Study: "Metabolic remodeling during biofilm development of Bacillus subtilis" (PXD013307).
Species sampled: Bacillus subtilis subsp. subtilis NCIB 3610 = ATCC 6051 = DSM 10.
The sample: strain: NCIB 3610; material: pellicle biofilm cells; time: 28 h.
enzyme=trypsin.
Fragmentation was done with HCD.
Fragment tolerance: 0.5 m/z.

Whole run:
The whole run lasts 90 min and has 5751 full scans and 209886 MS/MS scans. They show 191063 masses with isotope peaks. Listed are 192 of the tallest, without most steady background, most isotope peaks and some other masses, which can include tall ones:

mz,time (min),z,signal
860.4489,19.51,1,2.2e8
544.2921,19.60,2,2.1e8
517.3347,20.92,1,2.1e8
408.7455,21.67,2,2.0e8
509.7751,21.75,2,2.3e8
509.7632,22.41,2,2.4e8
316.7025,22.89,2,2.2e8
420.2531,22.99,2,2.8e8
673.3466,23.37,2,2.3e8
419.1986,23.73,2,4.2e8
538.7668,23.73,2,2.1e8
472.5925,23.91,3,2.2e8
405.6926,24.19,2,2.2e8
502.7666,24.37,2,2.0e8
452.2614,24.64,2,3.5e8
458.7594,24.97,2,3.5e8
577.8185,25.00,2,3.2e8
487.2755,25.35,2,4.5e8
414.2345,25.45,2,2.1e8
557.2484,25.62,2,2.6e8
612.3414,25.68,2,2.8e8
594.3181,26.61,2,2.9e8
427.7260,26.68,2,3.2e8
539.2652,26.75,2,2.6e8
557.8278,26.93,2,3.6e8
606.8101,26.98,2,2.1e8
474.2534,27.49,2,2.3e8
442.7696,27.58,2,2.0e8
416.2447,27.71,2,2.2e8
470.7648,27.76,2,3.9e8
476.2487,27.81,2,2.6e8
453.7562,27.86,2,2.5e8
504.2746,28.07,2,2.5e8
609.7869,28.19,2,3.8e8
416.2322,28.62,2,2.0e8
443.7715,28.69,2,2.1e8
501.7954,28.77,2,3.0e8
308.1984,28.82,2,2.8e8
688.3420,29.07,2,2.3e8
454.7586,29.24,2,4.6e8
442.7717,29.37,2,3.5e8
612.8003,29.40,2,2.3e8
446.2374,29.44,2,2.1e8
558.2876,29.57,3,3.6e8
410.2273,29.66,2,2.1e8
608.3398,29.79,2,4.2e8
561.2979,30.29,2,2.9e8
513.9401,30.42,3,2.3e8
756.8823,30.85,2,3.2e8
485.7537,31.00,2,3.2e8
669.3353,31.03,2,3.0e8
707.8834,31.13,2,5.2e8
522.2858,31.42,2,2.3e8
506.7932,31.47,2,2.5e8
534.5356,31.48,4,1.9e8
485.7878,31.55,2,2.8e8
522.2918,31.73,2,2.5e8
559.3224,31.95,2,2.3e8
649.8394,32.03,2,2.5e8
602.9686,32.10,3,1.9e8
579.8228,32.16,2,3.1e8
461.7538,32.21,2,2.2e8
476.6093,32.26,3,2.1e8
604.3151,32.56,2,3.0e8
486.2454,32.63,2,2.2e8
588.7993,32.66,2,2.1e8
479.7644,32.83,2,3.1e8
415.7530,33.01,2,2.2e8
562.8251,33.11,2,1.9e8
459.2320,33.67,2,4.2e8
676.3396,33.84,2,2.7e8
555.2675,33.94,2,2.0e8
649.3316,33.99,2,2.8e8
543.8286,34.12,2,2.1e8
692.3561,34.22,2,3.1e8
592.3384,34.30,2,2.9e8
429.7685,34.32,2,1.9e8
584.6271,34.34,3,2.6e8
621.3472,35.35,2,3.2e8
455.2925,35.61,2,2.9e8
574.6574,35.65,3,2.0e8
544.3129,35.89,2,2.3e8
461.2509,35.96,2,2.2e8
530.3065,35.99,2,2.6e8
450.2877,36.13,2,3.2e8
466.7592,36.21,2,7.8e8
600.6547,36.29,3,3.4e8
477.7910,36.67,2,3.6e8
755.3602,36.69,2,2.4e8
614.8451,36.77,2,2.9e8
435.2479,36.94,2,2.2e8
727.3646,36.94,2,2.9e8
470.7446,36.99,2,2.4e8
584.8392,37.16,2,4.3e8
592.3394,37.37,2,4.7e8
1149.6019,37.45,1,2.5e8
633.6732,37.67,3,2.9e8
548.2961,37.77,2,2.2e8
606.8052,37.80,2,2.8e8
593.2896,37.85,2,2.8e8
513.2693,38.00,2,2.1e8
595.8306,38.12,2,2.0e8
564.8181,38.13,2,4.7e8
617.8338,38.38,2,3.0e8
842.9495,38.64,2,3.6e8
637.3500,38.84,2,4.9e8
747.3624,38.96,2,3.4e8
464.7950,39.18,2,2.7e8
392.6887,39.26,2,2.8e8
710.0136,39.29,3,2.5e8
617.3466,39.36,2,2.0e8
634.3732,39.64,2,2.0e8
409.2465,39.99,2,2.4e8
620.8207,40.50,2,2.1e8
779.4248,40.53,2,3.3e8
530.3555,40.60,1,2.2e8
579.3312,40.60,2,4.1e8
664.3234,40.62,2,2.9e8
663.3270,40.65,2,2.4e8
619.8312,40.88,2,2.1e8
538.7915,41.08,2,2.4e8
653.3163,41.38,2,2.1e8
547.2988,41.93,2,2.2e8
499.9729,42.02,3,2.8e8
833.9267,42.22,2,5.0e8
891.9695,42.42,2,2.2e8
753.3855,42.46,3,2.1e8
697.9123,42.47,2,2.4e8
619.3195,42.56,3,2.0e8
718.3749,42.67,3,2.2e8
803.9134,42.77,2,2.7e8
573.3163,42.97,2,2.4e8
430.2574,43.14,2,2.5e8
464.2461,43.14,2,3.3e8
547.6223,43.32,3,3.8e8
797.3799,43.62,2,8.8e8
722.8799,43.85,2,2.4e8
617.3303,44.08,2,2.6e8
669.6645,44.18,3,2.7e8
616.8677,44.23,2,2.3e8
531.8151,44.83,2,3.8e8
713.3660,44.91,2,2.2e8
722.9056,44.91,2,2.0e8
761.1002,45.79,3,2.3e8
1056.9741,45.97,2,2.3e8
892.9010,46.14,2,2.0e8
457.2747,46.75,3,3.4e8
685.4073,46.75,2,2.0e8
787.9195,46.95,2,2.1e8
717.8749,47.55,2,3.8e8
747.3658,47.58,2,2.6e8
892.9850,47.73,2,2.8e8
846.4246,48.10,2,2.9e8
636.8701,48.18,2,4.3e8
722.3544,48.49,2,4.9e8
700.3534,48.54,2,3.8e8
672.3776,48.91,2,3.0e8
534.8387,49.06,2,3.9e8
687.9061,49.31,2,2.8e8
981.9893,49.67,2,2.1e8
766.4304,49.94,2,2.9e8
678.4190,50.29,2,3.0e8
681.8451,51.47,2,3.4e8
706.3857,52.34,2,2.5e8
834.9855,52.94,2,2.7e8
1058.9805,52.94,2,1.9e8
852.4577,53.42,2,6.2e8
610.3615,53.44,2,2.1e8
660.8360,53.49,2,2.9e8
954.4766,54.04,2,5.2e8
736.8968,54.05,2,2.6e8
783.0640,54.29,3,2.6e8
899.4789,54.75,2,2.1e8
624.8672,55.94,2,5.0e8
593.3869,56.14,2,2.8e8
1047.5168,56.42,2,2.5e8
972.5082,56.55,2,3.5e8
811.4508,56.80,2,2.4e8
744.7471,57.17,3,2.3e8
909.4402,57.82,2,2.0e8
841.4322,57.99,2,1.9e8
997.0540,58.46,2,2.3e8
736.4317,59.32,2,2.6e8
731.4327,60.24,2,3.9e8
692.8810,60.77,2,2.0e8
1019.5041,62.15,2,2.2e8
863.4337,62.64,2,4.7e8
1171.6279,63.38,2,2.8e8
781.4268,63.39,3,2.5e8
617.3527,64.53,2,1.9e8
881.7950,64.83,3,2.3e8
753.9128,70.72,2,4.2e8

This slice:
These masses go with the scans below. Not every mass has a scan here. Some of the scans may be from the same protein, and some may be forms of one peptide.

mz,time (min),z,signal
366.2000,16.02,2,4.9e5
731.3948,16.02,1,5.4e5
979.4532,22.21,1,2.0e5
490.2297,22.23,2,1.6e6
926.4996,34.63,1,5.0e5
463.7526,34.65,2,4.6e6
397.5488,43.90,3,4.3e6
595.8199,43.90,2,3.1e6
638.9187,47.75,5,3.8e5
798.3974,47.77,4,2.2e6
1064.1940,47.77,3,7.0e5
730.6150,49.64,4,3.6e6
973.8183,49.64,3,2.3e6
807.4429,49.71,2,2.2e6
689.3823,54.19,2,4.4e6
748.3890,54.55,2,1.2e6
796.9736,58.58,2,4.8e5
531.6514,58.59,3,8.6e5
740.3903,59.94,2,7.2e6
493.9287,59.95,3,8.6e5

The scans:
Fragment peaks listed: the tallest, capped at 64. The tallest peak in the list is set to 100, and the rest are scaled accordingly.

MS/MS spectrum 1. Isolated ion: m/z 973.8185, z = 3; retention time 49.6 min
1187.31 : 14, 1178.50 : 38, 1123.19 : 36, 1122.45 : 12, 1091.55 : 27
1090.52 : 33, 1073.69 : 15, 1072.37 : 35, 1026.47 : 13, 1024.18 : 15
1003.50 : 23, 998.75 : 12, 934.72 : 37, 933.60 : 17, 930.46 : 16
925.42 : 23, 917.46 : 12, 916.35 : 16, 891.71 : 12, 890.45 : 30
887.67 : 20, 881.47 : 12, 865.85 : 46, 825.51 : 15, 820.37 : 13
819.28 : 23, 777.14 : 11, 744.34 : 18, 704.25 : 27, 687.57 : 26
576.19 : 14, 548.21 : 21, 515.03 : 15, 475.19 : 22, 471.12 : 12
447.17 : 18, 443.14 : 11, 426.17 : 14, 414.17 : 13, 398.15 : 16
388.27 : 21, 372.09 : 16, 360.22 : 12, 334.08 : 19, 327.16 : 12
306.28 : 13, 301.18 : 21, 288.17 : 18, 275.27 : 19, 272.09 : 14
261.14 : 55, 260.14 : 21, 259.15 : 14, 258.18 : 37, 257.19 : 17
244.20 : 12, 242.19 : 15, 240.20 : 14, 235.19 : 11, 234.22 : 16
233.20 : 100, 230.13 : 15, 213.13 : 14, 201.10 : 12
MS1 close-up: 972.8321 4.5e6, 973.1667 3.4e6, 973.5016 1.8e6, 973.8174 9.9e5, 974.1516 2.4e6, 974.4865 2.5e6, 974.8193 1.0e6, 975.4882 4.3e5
Peak annotations: 275.27: y2; 388.27: y3; 475.19: y4; 576.19: y5; 704.25: y6; 890.45: y8; 1003.50: y9; 1090.52: y10; 865.85: y15 2+; 998.75: y17 2+; 1072.37: y18 2+; 1122.45: y19 2+; 261.14: b2; 447.17: b3; 548.21: b4; 233.20: a2; 819.28: y7 or y21-H2O 3+; 1091.55: y10 13C
Likeliest peptide: LFWTQTFEHPLEYHSLADQTSLQK 99%
From: Plipastatin synthase subunit A (ppsA, P39845)

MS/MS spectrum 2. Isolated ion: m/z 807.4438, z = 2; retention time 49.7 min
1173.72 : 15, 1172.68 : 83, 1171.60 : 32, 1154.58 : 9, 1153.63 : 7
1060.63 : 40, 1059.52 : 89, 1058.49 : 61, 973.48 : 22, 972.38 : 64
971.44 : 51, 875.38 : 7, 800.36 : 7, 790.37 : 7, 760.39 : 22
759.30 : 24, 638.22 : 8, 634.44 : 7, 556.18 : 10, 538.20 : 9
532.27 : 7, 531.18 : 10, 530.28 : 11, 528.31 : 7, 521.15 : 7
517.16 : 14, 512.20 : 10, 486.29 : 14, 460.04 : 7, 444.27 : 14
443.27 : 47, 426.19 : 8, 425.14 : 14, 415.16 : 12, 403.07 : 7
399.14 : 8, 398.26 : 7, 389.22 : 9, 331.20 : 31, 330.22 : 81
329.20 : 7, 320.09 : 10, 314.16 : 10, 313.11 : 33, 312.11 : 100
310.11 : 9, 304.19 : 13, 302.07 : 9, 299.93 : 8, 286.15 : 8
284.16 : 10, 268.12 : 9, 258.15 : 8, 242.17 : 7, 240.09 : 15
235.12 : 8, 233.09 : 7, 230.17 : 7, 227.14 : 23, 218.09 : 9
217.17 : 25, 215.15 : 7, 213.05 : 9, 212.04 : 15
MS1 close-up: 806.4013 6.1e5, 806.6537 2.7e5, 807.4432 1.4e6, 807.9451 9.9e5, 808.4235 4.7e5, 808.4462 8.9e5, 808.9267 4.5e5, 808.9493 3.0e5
Peak annotations: 389.22: y3; 517.16: y4; 759.30: y6; 971.44: y8; 486.29: y8 2+; 1058.49: y9; 1171.60: y10; 217.17: b2; 330.22: b3; 443.27: b4; 556.18: b5; 1153.63: y10-H2O; 1154.58: y10-NH3; 312.11: b3-H2O; 425.14: b4-H2O; 538.20: b5-H2O; 302.07: a3; 415.16: a4; 528.31: a5; 444.27: b4 13C
Likeliest peptide: DTIILSPDLEQTIR 99%
From: Plipastatin synthase subunit A (ppsA, P39845)

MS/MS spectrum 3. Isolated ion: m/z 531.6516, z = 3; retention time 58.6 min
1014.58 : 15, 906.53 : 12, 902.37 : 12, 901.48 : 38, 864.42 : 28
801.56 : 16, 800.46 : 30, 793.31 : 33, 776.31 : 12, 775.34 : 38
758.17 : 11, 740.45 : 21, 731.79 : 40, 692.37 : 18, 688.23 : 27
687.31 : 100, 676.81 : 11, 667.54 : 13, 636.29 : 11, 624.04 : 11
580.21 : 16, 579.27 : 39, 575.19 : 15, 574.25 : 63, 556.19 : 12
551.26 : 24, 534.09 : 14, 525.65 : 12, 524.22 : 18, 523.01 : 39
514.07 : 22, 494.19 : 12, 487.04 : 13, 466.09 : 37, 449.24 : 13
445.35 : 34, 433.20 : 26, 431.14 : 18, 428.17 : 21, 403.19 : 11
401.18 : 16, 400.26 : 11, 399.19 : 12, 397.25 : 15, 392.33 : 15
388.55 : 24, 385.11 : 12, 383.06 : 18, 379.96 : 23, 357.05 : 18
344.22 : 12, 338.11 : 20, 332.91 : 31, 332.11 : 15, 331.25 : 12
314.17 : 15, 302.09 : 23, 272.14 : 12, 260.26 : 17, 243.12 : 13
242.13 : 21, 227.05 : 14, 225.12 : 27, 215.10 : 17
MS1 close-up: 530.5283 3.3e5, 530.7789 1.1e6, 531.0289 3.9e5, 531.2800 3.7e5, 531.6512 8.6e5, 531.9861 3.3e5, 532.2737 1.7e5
Peak annotations: 260.26: y2; 331.25: y3; 445.35: y4; 574.25: y5; 687.31: y6; 344.22: y6 2+; 800.46: y7; 401.18: y7 2+; 901.48: y8; 1014.58: y9; 676.81: y12 2+; 740.45: y13 2+; 242.13: b2; 466.09: b4; 579.27: b5; 692.37: b6; 793.31: b7; 397.25: b7 2+; 906.53: b8; 314.17: y3-NH3; 428.17: y4-NH3; 225.12: b2-NH3; 551.26: a5; 667.54: b12 2+ or y12-H2O 2+; 525.65: precursor-H2O 3+; 575.19: y5 13C; 580.21: b5 13C; 688.23: y6 13C; 801.56: y7 13C; 902.37: y8 13C
Likeliest peptide: IQSHLLTILENALK 99%
From: Plipastatin synthase subunit A (ppsA, P39845)

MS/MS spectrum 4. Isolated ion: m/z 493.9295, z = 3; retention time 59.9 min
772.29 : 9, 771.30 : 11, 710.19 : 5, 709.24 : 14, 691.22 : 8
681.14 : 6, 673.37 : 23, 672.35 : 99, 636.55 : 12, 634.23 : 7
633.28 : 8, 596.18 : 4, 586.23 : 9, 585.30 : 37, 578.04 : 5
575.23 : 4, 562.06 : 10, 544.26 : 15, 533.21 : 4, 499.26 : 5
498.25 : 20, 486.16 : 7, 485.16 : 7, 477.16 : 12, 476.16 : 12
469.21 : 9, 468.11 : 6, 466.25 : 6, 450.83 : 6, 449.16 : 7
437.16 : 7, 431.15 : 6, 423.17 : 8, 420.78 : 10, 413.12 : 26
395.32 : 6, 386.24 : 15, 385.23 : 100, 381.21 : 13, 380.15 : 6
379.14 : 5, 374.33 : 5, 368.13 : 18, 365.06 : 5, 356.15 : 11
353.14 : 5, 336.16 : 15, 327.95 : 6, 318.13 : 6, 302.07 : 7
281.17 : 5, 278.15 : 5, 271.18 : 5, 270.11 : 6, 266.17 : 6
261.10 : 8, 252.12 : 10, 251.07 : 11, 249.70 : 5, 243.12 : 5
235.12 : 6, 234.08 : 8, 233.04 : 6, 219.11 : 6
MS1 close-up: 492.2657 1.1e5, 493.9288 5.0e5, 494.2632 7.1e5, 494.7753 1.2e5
Peak annotations: 385.23: y3; 498.25: y4; 585.30: y5; 672.35: y6; 771.30: y7; 261.10: b2; 431.15: b4; 562.06: b5; 709.24: b6; 270.11: y2-H2O; 368.13: y3-NH3; 356.15: b3-H2O; 413.12: b4-H2O; 544.26: b5-H2O; 691.22: b6-H2O; 233.04: a2; 499.26: y4 13C; 586.23: y5 13C; 673.37: y6 13C; 710.19: b6 13C
Likeliest peptide: EMLGMFVSSLPIR 99%
From: Plipastatin synthase subunit A (ppsA, P39845)

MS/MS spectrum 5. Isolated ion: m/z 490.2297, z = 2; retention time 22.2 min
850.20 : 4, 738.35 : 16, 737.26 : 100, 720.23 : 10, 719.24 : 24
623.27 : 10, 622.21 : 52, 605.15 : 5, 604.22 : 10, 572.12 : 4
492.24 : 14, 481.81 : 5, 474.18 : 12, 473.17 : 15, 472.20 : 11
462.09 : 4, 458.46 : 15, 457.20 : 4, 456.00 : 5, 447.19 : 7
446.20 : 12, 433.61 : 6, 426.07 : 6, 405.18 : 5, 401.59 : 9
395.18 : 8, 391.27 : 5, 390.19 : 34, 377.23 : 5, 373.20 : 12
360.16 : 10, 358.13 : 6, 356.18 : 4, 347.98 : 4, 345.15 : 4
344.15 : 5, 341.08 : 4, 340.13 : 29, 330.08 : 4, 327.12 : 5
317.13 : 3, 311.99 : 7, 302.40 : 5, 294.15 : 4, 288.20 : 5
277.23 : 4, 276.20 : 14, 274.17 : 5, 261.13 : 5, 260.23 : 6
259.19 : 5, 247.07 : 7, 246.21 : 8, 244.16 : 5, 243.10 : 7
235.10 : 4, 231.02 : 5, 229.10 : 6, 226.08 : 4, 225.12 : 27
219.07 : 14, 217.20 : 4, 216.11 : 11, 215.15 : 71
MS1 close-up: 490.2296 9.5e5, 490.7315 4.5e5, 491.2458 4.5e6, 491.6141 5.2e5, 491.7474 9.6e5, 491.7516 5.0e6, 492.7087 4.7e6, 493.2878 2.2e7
Peak annotations: 276.20: y2; 390.19: y3; 246.21: y4 2+; 622.21: y5; 737.26: y6; 243.10: b2; 358.13: b3; 259.19: y2-NH3; 373.20: y3-NH3; 473.17: y4-H2O; 604.22: y5-H2O; 719.24: y6-H2O; 225.12: b2-H2O; 340.13: b3-H2O; 572.12: b5-H2O; 215.15: a2; 330.08: a3; 391.27: y3 13C; 623.27: y5 13C; 720.23: y6-H2O 13C; 738.35: y6 13C
Likeliest peptide: ELDMTNTR 99%
From: Plipastatin synthase subunit A (ppsA, P39845)

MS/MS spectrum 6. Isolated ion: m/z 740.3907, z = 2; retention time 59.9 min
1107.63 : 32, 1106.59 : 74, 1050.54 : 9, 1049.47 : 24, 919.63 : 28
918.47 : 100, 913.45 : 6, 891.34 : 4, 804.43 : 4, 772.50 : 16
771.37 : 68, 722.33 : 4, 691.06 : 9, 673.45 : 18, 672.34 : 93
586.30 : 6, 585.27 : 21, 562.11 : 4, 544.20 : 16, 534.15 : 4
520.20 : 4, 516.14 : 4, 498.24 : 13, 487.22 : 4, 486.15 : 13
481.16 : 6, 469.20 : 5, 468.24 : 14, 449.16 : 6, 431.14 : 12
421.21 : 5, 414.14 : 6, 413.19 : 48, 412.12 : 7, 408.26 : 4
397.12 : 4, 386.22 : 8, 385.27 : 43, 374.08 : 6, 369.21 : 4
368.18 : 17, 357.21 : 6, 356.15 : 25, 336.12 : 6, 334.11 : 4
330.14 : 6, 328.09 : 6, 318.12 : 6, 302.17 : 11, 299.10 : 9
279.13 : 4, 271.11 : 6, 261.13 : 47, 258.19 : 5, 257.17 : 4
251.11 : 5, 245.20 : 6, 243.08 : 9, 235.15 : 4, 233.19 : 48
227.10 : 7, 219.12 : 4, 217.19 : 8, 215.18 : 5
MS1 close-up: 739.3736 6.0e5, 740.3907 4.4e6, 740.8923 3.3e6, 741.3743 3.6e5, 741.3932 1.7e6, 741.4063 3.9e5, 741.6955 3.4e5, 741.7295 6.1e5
The same neutral mass as scan 4, in a different charge state and at about the same time. Shared peaks include scan 4's b2, b4, b5, y3, y4, y5, y6 and y7.
Peak annotations: 385.27: y3; 498.24: y4; 585.27: y5; 672.34: y6; 771.37: y7; 918.47: y8; 1049.47: y9; 1106.59: y10; 261.13: b2; 374.08: b3; 431.14: b4; 562.11: b5; 271.11: y2-NH3; 368.18: y3-NH3; 481.16: y4-NH3; 243.08: b2-H2O; 356.15: b3-H2O; 413.19: b4-H2O; 544.20: b5-H2O; 233.19: a2; 534.15: a5; 357.21: b3-H2O 13C; 369.21: y3-NH3 13C; 586.30: y5 13C; 673.45: y6 13C; 772.50: y7 13C; 919.63: y8 13C; 1050.54: y9 13C; 1107.63: y10 13C
Likeliest peptide: EMLGMFVSSLPIR 99%
From: Plipastatin synthase subunit A (ppsA, P39845)

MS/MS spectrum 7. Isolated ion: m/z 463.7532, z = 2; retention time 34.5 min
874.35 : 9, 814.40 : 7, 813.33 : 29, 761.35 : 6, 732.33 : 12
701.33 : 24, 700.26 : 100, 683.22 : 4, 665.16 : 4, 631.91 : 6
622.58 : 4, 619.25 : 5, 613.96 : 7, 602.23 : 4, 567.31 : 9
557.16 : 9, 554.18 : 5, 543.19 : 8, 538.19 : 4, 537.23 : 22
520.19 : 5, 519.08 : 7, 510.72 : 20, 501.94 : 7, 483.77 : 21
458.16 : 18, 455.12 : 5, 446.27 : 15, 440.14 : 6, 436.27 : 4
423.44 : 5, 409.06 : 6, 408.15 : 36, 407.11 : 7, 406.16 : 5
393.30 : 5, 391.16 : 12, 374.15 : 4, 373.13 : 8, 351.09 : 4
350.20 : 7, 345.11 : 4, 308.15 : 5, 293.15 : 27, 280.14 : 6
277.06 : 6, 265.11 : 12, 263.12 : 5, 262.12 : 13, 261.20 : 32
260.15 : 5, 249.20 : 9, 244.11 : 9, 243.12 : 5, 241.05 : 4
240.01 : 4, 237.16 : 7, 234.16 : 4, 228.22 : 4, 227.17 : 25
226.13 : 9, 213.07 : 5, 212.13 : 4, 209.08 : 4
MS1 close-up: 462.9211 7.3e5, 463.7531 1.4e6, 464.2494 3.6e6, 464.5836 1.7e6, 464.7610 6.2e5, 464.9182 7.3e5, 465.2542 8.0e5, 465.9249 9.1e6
Peak annotations: 261.20: y2; 408.15: y3; 537.23: y4; 700.26: y5; 813.33: y6; 227.17: b2; 243.12: y2-H2O; 244.11: y2-NH3; 391.16: y3-NH3; 683.22: y5-NH3; 209.08: b2-H2O; 409.06: y3 13C; 538.19: y4 13C; 701.33: y5 13C; 814.40: y6 13C
Likeliest peptide: LLYEFNK 98%
From: Plipastatin synthase subunit A (ppsA, P39845)

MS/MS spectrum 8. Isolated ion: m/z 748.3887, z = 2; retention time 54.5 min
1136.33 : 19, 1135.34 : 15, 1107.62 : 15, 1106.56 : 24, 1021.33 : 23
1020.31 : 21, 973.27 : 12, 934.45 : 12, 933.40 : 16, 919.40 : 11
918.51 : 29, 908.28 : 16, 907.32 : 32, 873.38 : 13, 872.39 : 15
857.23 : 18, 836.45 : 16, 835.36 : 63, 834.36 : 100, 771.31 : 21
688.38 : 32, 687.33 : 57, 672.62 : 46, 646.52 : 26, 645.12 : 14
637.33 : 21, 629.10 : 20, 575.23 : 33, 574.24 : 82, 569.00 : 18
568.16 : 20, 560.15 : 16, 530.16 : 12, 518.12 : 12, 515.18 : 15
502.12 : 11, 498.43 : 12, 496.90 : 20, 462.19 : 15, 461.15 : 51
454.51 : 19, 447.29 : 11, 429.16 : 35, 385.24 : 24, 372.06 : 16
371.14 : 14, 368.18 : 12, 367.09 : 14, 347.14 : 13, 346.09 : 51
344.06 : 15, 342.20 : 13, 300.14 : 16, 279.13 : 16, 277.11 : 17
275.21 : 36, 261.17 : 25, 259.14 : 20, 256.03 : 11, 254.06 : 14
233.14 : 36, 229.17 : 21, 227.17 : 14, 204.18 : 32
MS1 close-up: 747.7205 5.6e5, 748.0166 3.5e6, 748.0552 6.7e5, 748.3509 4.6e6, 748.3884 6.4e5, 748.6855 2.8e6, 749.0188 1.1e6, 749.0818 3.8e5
Against scan 6, the neutral mass is about 16.00 Da heavier. Shared peaks include that scan's y3, y4, y7, y8 and y10. Moved by the same mass: scan 6's b2 to 277.11, b4 to 447.29.
Peak annotations: 385.24: y3; 498.43: y4; 771.31: y7; 918.51: y8; 1106.56: y10; 277.11: b2; 447.29: b4; 259.14: b2-H2O; 372.06: b3-H2O; 429.16: b4-H2O; 560.15: b5-H2O; 919.40: y8 13C; 1107.62: y10 13C
Likeliest peptide: EM(+15.99)LGMFVSSLPIR 90%
From: Plipastatin synthase subunit A (ppsA, P39845)

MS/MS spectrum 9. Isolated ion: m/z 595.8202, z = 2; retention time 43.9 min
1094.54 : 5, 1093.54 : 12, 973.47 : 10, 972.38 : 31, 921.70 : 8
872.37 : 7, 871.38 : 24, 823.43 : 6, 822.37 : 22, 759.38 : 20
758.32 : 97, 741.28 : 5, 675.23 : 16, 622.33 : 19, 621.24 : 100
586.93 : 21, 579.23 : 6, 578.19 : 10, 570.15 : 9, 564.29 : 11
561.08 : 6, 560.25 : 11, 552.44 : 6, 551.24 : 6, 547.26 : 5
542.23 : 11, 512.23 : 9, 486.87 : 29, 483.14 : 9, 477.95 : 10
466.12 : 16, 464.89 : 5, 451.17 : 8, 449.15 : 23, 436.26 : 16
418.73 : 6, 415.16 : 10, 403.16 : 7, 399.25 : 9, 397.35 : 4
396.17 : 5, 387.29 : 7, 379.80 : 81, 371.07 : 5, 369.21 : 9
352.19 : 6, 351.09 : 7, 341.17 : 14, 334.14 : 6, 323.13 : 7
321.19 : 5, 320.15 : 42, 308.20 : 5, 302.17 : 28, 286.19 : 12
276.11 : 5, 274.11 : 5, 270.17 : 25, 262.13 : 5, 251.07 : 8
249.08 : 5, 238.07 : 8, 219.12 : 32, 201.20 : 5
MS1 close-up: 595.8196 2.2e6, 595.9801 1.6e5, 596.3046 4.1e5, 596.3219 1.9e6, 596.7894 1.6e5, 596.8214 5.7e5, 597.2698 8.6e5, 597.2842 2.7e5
Peak annotations: 451.17: y3; 564.29: y4; 621.24: y5; 758.32: y6; 379.80: y6 2+; 871.38: y7; 436.26: y7 2+; 972.38: y8; 486.87: y8 2+; 560.25: y9 2+; 219.12: b2; 320.15: b3; 570.15: b5; 547.26: y4-NH3; 741.28: y6-NH3; 551.24: y9-H2O 2+; 415.16: b4-H2O; 542.23: a5; 302.17: b3-H2O or y5-H2O 2+; 586.93: precursor-H2O 2+; 622.33: y5 13C; 759.38: y6 13C; 872.37: y7 13C; 973.47: y8 13C
Likeliest peptide: AFTLHGLFER 99%
From: Plipastatin synthase subunit A (ppsA, P39845)

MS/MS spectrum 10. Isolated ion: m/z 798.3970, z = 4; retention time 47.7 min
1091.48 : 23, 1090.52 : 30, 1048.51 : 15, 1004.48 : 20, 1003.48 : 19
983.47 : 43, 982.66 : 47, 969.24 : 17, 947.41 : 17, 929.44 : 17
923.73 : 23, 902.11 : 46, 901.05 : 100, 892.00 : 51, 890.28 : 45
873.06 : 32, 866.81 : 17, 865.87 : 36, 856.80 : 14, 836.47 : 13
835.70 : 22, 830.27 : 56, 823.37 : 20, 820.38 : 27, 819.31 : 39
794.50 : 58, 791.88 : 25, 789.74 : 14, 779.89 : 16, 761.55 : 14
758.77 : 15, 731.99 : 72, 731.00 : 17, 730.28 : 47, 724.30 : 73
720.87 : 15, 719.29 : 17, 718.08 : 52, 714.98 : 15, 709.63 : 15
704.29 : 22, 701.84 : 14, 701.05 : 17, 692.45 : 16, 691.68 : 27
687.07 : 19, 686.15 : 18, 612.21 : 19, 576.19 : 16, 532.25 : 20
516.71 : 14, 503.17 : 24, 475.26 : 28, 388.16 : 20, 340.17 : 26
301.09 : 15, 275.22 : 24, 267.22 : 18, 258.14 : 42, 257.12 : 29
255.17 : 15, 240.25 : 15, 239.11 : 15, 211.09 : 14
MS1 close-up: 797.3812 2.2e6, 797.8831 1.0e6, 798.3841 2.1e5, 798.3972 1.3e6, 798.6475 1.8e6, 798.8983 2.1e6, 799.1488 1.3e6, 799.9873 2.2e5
Relative to scan 1, the neutral mass is about 271.13 Da heavier. Recurring here: scan 1's y3, y4, y5, y6, y8, y9, y10 and y15 2+. Shifted by that mass: scan 1's b2 to 532.25 (b4 here), b3 to 718.08 (b5 here).
Peak annotations: 275.22: y2; 388.16: y3; 475.26: y4; 576.19: y5; 704.29: y6; 890.28: y8; 1003.48: y9; 1090.52: y10; 865.87: y15 2+; 532.25: b4; 718.08: b5; 947.41: b7; 1048.51: b8; 779.89: b12 2+; 901.05: b14 2+; 982.66: b15 2+; 730.28: b17 3+; 257.12: y2-H2O; 892.00: b14-H2O 2+; 819.31: y7 or b6; 1091.48: y10 13C
Likeliest peptide: DRLFWTQTFEHPLEYHSLADQTSLQK 99%
From: Plipastatin synthase subunit A (ppsA, P39845)

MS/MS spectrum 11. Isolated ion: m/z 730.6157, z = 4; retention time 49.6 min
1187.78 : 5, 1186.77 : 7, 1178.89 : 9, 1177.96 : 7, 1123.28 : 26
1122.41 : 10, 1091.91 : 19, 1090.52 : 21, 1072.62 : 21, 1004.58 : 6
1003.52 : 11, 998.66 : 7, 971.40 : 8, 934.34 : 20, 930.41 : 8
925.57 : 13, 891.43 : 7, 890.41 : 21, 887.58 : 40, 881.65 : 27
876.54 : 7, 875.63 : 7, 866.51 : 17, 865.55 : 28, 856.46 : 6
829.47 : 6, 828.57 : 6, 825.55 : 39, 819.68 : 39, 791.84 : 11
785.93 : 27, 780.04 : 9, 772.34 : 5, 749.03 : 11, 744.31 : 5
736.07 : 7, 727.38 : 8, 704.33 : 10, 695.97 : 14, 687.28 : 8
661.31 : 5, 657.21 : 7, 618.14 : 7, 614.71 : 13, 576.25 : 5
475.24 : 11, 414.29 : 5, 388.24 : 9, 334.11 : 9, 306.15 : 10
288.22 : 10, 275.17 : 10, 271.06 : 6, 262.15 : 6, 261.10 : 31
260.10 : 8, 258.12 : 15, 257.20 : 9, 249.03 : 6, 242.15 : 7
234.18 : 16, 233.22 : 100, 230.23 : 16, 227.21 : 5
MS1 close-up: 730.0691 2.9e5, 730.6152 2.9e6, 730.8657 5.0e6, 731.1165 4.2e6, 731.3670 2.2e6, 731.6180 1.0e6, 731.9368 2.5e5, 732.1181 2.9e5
Same neutral mass as scan 1, in a different charge state and at about the same time. Recurring here: that scan's y5, y6, y8, y9, y10, y15 2+, y17 2+ and y19 2+.
Peak annotations: 275.17: y2; 388.24: y3; 475.24: y4; 576.25: y5; 704.33: y6; 890.41: y8; 1003.52: y9; 1090.52: y10; 695.97: y12 2+; 865.55: y15 2+; 934.34: y16 2+; 998.66: y17 2+; 1122.41: y19 2+; 749.03: y19 3+; 1186.77: y20 2+; 825.55: y21 3+; 887.58: y22 3+; 261.10: b2; 257.20: y2-H2O; 258.12: y2-NH3; 856.46: y15-H2O 2+; 233.22: a2; 891.43: y8 13C; 1004.58: y9 13C
Likeliest peptide: LFWTQTFEHPLEYHSLADQTSLQK 99%
From: Plipastatin synthase subunit A (ppsA, P39845)

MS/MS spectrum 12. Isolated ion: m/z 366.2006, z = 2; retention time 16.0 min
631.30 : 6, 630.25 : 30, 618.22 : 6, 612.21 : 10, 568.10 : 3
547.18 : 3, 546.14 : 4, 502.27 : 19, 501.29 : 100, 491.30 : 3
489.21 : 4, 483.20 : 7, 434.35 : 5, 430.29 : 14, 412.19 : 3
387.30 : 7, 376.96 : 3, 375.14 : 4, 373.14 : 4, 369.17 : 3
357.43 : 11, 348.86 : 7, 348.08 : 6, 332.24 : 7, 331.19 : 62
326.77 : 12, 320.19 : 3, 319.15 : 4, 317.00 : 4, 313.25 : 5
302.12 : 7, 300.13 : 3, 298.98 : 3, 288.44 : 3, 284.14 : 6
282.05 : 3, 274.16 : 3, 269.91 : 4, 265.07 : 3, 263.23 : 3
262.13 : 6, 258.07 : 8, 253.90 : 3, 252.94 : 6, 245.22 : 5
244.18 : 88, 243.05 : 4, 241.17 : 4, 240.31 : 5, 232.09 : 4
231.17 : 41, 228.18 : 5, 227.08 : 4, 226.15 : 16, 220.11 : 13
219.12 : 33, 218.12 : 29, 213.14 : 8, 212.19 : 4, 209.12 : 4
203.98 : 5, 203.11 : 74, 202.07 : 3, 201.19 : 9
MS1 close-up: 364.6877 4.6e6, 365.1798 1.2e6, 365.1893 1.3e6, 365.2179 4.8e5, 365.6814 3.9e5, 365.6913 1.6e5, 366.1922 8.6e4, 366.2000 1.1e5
Peak annotations: 244.18: y2; 331.19: y3; 430.29: y4; 501.29: y5; 630.25: y6; 231.17: b2; 302.12: b3; 226.15: y2-H2O; 213.14: b2-H2O; 284.14: b3-H2O; 203.11: a2; 274.16: a3; 357.43: precursor-H2O 2+; 502.27: y5 13C; 631.30: y6 13C
Likeliest peptide: TEAVSPK 99%
From: Plipastatin synthase subunit A (ppsA, P39845)

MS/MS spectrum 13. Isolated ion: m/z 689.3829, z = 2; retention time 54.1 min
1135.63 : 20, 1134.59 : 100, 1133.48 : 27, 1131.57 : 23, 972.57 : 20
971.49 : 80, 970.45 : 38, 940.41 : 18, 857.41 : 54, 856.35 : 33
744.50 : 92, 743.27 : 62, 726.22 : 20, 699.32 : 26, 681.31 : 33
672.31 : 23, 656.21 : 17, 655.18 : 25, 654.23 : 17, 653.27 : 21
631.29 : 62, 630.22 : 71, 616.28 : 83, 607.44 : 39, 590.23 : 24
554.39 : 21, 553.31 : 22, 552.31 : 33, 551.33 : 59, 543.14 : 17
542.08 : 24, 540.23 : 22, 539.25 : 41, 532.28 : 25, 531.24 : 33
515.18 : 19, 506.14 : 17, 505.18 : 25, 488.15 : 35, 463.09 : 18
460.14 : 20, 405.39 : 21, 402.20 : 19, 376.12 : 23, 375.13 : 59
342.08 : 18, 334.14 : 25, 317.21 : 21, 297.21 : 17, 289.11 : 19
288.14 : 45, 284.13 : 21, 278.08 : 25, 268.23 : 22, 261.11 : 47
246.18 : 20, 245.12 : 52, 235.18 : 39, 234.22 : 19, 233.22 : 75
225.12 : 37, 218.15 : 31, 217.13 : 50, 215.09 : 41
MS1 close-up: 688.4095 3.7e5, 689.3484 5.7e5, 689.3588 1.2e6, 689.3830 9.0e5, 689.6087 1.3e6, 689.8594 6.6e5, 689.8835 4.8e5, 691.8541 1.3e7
Peak annotations: 288.14: y2; 531.24: y4; 630.22: y5; 743.27: y6; 856.35: y7; 970.45: y8; 1133.48: y9; 245.12: b2; 505.18: b4-NH3; 217.13: a2
Likeliest peptide: FPYNLLVNELR 99%
From: Plipastatin synthase subunit A (ppsA, P39845)

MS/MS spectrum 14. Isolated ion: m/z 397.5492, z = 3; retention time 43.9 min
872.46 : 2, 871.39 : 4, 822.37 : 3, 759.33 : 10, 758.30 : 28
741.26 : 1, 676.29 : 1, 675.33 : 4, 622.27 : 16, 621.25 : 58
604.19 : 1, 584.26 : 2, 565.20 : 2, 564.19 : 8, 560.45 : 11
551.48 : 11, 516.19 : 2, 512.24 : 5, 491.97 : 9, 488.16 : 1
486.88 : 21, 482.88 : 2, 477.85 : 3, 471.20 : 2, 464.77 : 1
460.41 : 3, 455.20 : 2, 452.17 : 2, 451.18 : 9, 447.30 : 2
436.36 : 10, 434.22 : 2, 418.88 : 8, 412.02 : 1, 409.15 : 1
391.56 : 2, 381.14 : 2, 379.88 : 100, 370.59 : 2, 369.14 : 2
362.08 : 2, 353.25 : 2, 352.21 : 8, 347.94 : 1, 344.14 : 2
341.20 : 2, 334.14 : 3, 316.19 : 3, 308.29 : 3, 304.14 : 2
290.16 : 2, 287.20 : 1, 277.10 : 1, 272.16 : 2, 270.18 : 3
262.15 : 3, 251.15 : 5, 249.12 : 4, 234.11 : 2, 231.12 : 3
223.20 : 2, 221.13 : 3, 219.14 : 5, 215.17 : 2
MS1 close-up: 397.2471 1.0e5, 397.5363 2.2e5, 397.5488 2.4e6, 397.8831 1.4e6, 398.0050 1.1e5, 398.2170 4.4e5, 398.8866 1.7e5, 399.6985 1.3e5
The same neutral mass as scan 9, at another charge and at about the same time. Recurring here: that scan's y4, y5, y6, y6 2+, y7, y7 2+, y8 2+ and y9 2+.
Peak annotations: 304.14: y2; 451.18: y3; 564.19: y4; 621.25: y5; 758.30: y6; 379.88: y6 2+; 871.39: y7; 436.36: y7 2+; 486.88: y8 2+; 560.45: y9 2+; 219.14: b2; 551.48: y9-H2O 2+; 452.17: y3 13C; 565.20: y4 13C; 622.27: y5 13C; 759.33: y6 13C; 872.46: y7 13C
Likeliest peptide: AFTLHGLFER 99%
From: Plipastatin synthase subunit A (ppsA, P39845)

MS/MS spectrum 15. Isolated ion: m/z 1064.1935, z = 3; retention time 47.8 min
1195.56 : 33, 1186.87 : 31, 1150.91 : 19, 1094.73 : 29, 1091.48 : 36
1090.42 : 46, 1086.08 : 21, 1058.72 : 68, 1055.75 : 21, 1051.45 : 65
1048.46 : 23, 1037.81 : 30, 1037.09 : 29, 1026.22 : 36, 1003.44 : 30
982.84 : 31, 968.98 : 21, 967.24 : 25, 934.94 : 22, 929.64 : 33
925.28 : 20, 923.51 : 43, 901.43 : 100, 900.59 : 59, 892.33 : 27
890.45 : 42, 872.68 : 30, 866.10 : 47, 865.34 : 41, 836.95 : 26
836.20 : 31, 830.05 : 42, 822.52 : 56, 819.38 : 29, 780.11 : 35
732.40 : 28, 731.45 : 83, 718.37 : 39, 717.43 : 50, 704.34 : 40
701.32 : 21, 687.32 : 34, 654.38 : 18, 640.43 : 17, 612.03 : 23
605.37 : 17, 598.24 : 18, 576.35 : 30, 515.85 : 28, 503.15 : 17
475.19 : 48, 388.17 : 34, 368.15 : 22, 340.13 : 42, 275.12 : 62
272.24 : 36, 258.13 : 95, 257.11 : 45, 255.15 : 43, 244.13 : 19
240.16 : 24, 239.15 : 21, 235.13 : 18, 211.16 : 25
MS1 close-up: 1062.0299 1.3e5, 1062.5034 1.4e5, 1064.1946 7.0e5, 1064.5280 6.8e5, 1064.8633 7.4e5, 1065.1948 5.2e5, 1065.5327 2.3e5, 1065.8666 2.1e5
Same neutral mass as scan 10, in a different charge state and at about the same time. The peaks in common include that scan's y2, y3, y4, y5, y6, y8, y9 and y10.
Peak annotations: 275.12: y2; 388.17: y3; 475.19: y4; 576.35: y5; 704.34: y6; 890.45: y8; 1003.44: y9; 1090.42: y10; 865.34: y15 2+; 272.24: b2; 1048.46: b8; 1195.56: b9; 598.24: b9 2+; 731.45: b11 2+; 780.11: b12 2+; 836.20: b13 2+; 901.43: b14 2+; 982.84: b15 2+; 1051.45: b16 2+; 1094.73: b17 2+; 1150.91: b18 2+; 872.68: b21 3+; 257.11: y2-H2O; 368.15: b3-NH3; 701.32: b5-NH3; 244.13: a2; 819.38: y7 or b6; 1186.87: y20 2+ or b19 2+; 1091.48: y10 13C
Likeliest peptide: DRLFWTQTFEHPLEYHSLADQTSLQK 99%
From: Plipastatin synthase subunit A (ppsA, P39845)

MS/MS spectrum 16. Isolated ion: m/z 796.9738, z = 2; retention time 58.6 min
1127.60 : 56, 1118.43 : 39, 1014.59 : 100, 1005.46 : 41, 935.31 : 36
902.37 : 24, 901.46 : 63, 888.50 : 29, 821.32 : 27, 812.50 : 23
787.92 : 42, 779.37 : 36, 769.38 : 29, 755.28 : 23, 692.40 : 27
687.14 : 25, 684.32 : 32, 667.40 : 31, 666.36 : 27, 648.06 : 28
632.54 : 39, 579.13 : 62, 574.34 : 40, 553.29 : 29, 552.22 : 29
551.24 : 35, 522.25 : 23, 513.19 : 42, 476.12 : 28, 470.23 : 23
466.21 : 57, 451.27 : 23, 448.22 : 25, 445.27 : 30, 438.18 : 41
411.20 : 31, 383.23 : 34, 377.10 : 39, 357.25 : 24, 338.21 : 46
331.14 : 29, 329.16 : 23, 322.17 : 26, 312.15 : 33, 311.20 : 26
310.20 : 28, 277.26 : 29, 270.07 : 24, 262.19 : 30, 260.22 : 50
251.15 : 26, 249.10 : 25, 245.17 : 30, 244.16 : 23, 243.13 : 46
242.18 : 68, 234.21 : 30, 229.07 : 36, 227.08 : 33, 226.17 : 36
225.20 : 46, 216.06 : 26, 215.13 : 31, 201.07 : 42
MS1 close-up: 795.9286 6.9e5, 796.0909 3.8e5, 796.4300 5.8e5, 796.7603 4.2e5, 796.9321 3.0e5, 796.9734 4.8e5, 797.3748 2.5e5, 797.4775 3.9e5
The same neutral mass as scan 3, at another charge and at about the same time. The peaks in common include scan 3's b4, b6, y2, y3, y4, y5, y8 and y9.
Peak annotations: 260.22: y2; 331.14: y3; 445.27: y4; 574.34: y5; 901.46: y8; 451.27: y8 2+; 1014.59: y9; 1127.60: y10; 329.16: b3; 466.21: b4; 692.40: b6; 312.15: b3-NH3; 448.22: b4-H2O; 888.50: b8-H2O; 438.18: a4; 242.18: b2 or y2-H2O; 787.92: precursor-H2O 2+; 902.37: y8 13C
Likeliest peptide: IQSHLLTILENALK 99%
From: Plipastatin synthase subunit A (ppsA, P39845)

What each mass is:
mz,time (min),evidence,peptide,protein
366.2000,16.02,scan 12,TEAVSPK,ppsA
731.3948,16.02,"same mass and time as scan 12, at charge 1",TEAVSPK,ppsA
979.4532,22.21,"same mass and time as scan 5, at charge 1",ELDMTNTR,ppsA
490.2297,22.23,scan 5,ELDMTNTR,ppsA
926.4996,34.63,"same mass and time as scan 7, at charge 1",LLYEFNK,ppsA
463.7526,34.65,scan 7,LLYEFNK,ppsA
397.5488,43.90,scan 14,AFTLHGLFER,ppsA
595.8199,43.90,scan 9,AFTLHGLFER,ppsA
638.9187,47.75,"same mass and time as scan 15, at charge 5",DRLFWTQTFEHPLEYHSLADQTSLQK,ppsA
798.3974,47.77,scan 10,DRLFWTQTFEHPLEYHSLADQTSLQK,ppsA
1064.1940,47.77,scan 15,DRLFWTQTFEHPLEYHSLADQTSLQK,ppsA
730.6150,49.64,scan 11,LFWTQTFEHPLEYHSLADQTSLQK,ppsA
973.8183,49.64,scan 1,LFWTQTFEHPLEYHSLADQTSLQK,ppsA
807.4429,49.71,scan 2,DTIILSPDLEQTIR,ppsA
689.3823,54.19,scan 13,FPYNLLVNELR,ppsA
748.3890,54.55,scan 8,EM(+15.99)LGMFVSSLPIR,ppsA
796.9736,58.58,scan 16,IQSHLLTILENALK,ppsA
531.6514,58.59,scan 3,IQSHLLTILENALK,ppsA
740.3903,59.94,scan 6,EMLGMFVSSLPIR,ppsA
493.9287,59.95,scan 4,EMLGMFVSSLPIR,ppsA

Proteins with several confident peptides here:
- Scans 1, 2, 3, 4, 5, 6, 7, 8, 9, 10, 11, 12, 13, 14, 15 and 16: 10 peptides of Plipastatin synthase subunit A (ppsA, P39845). These scans cover residues 191-216, 224-237, 284-296, 325-335, 410-423, 431-438 and 443-466 of its 2561 residues.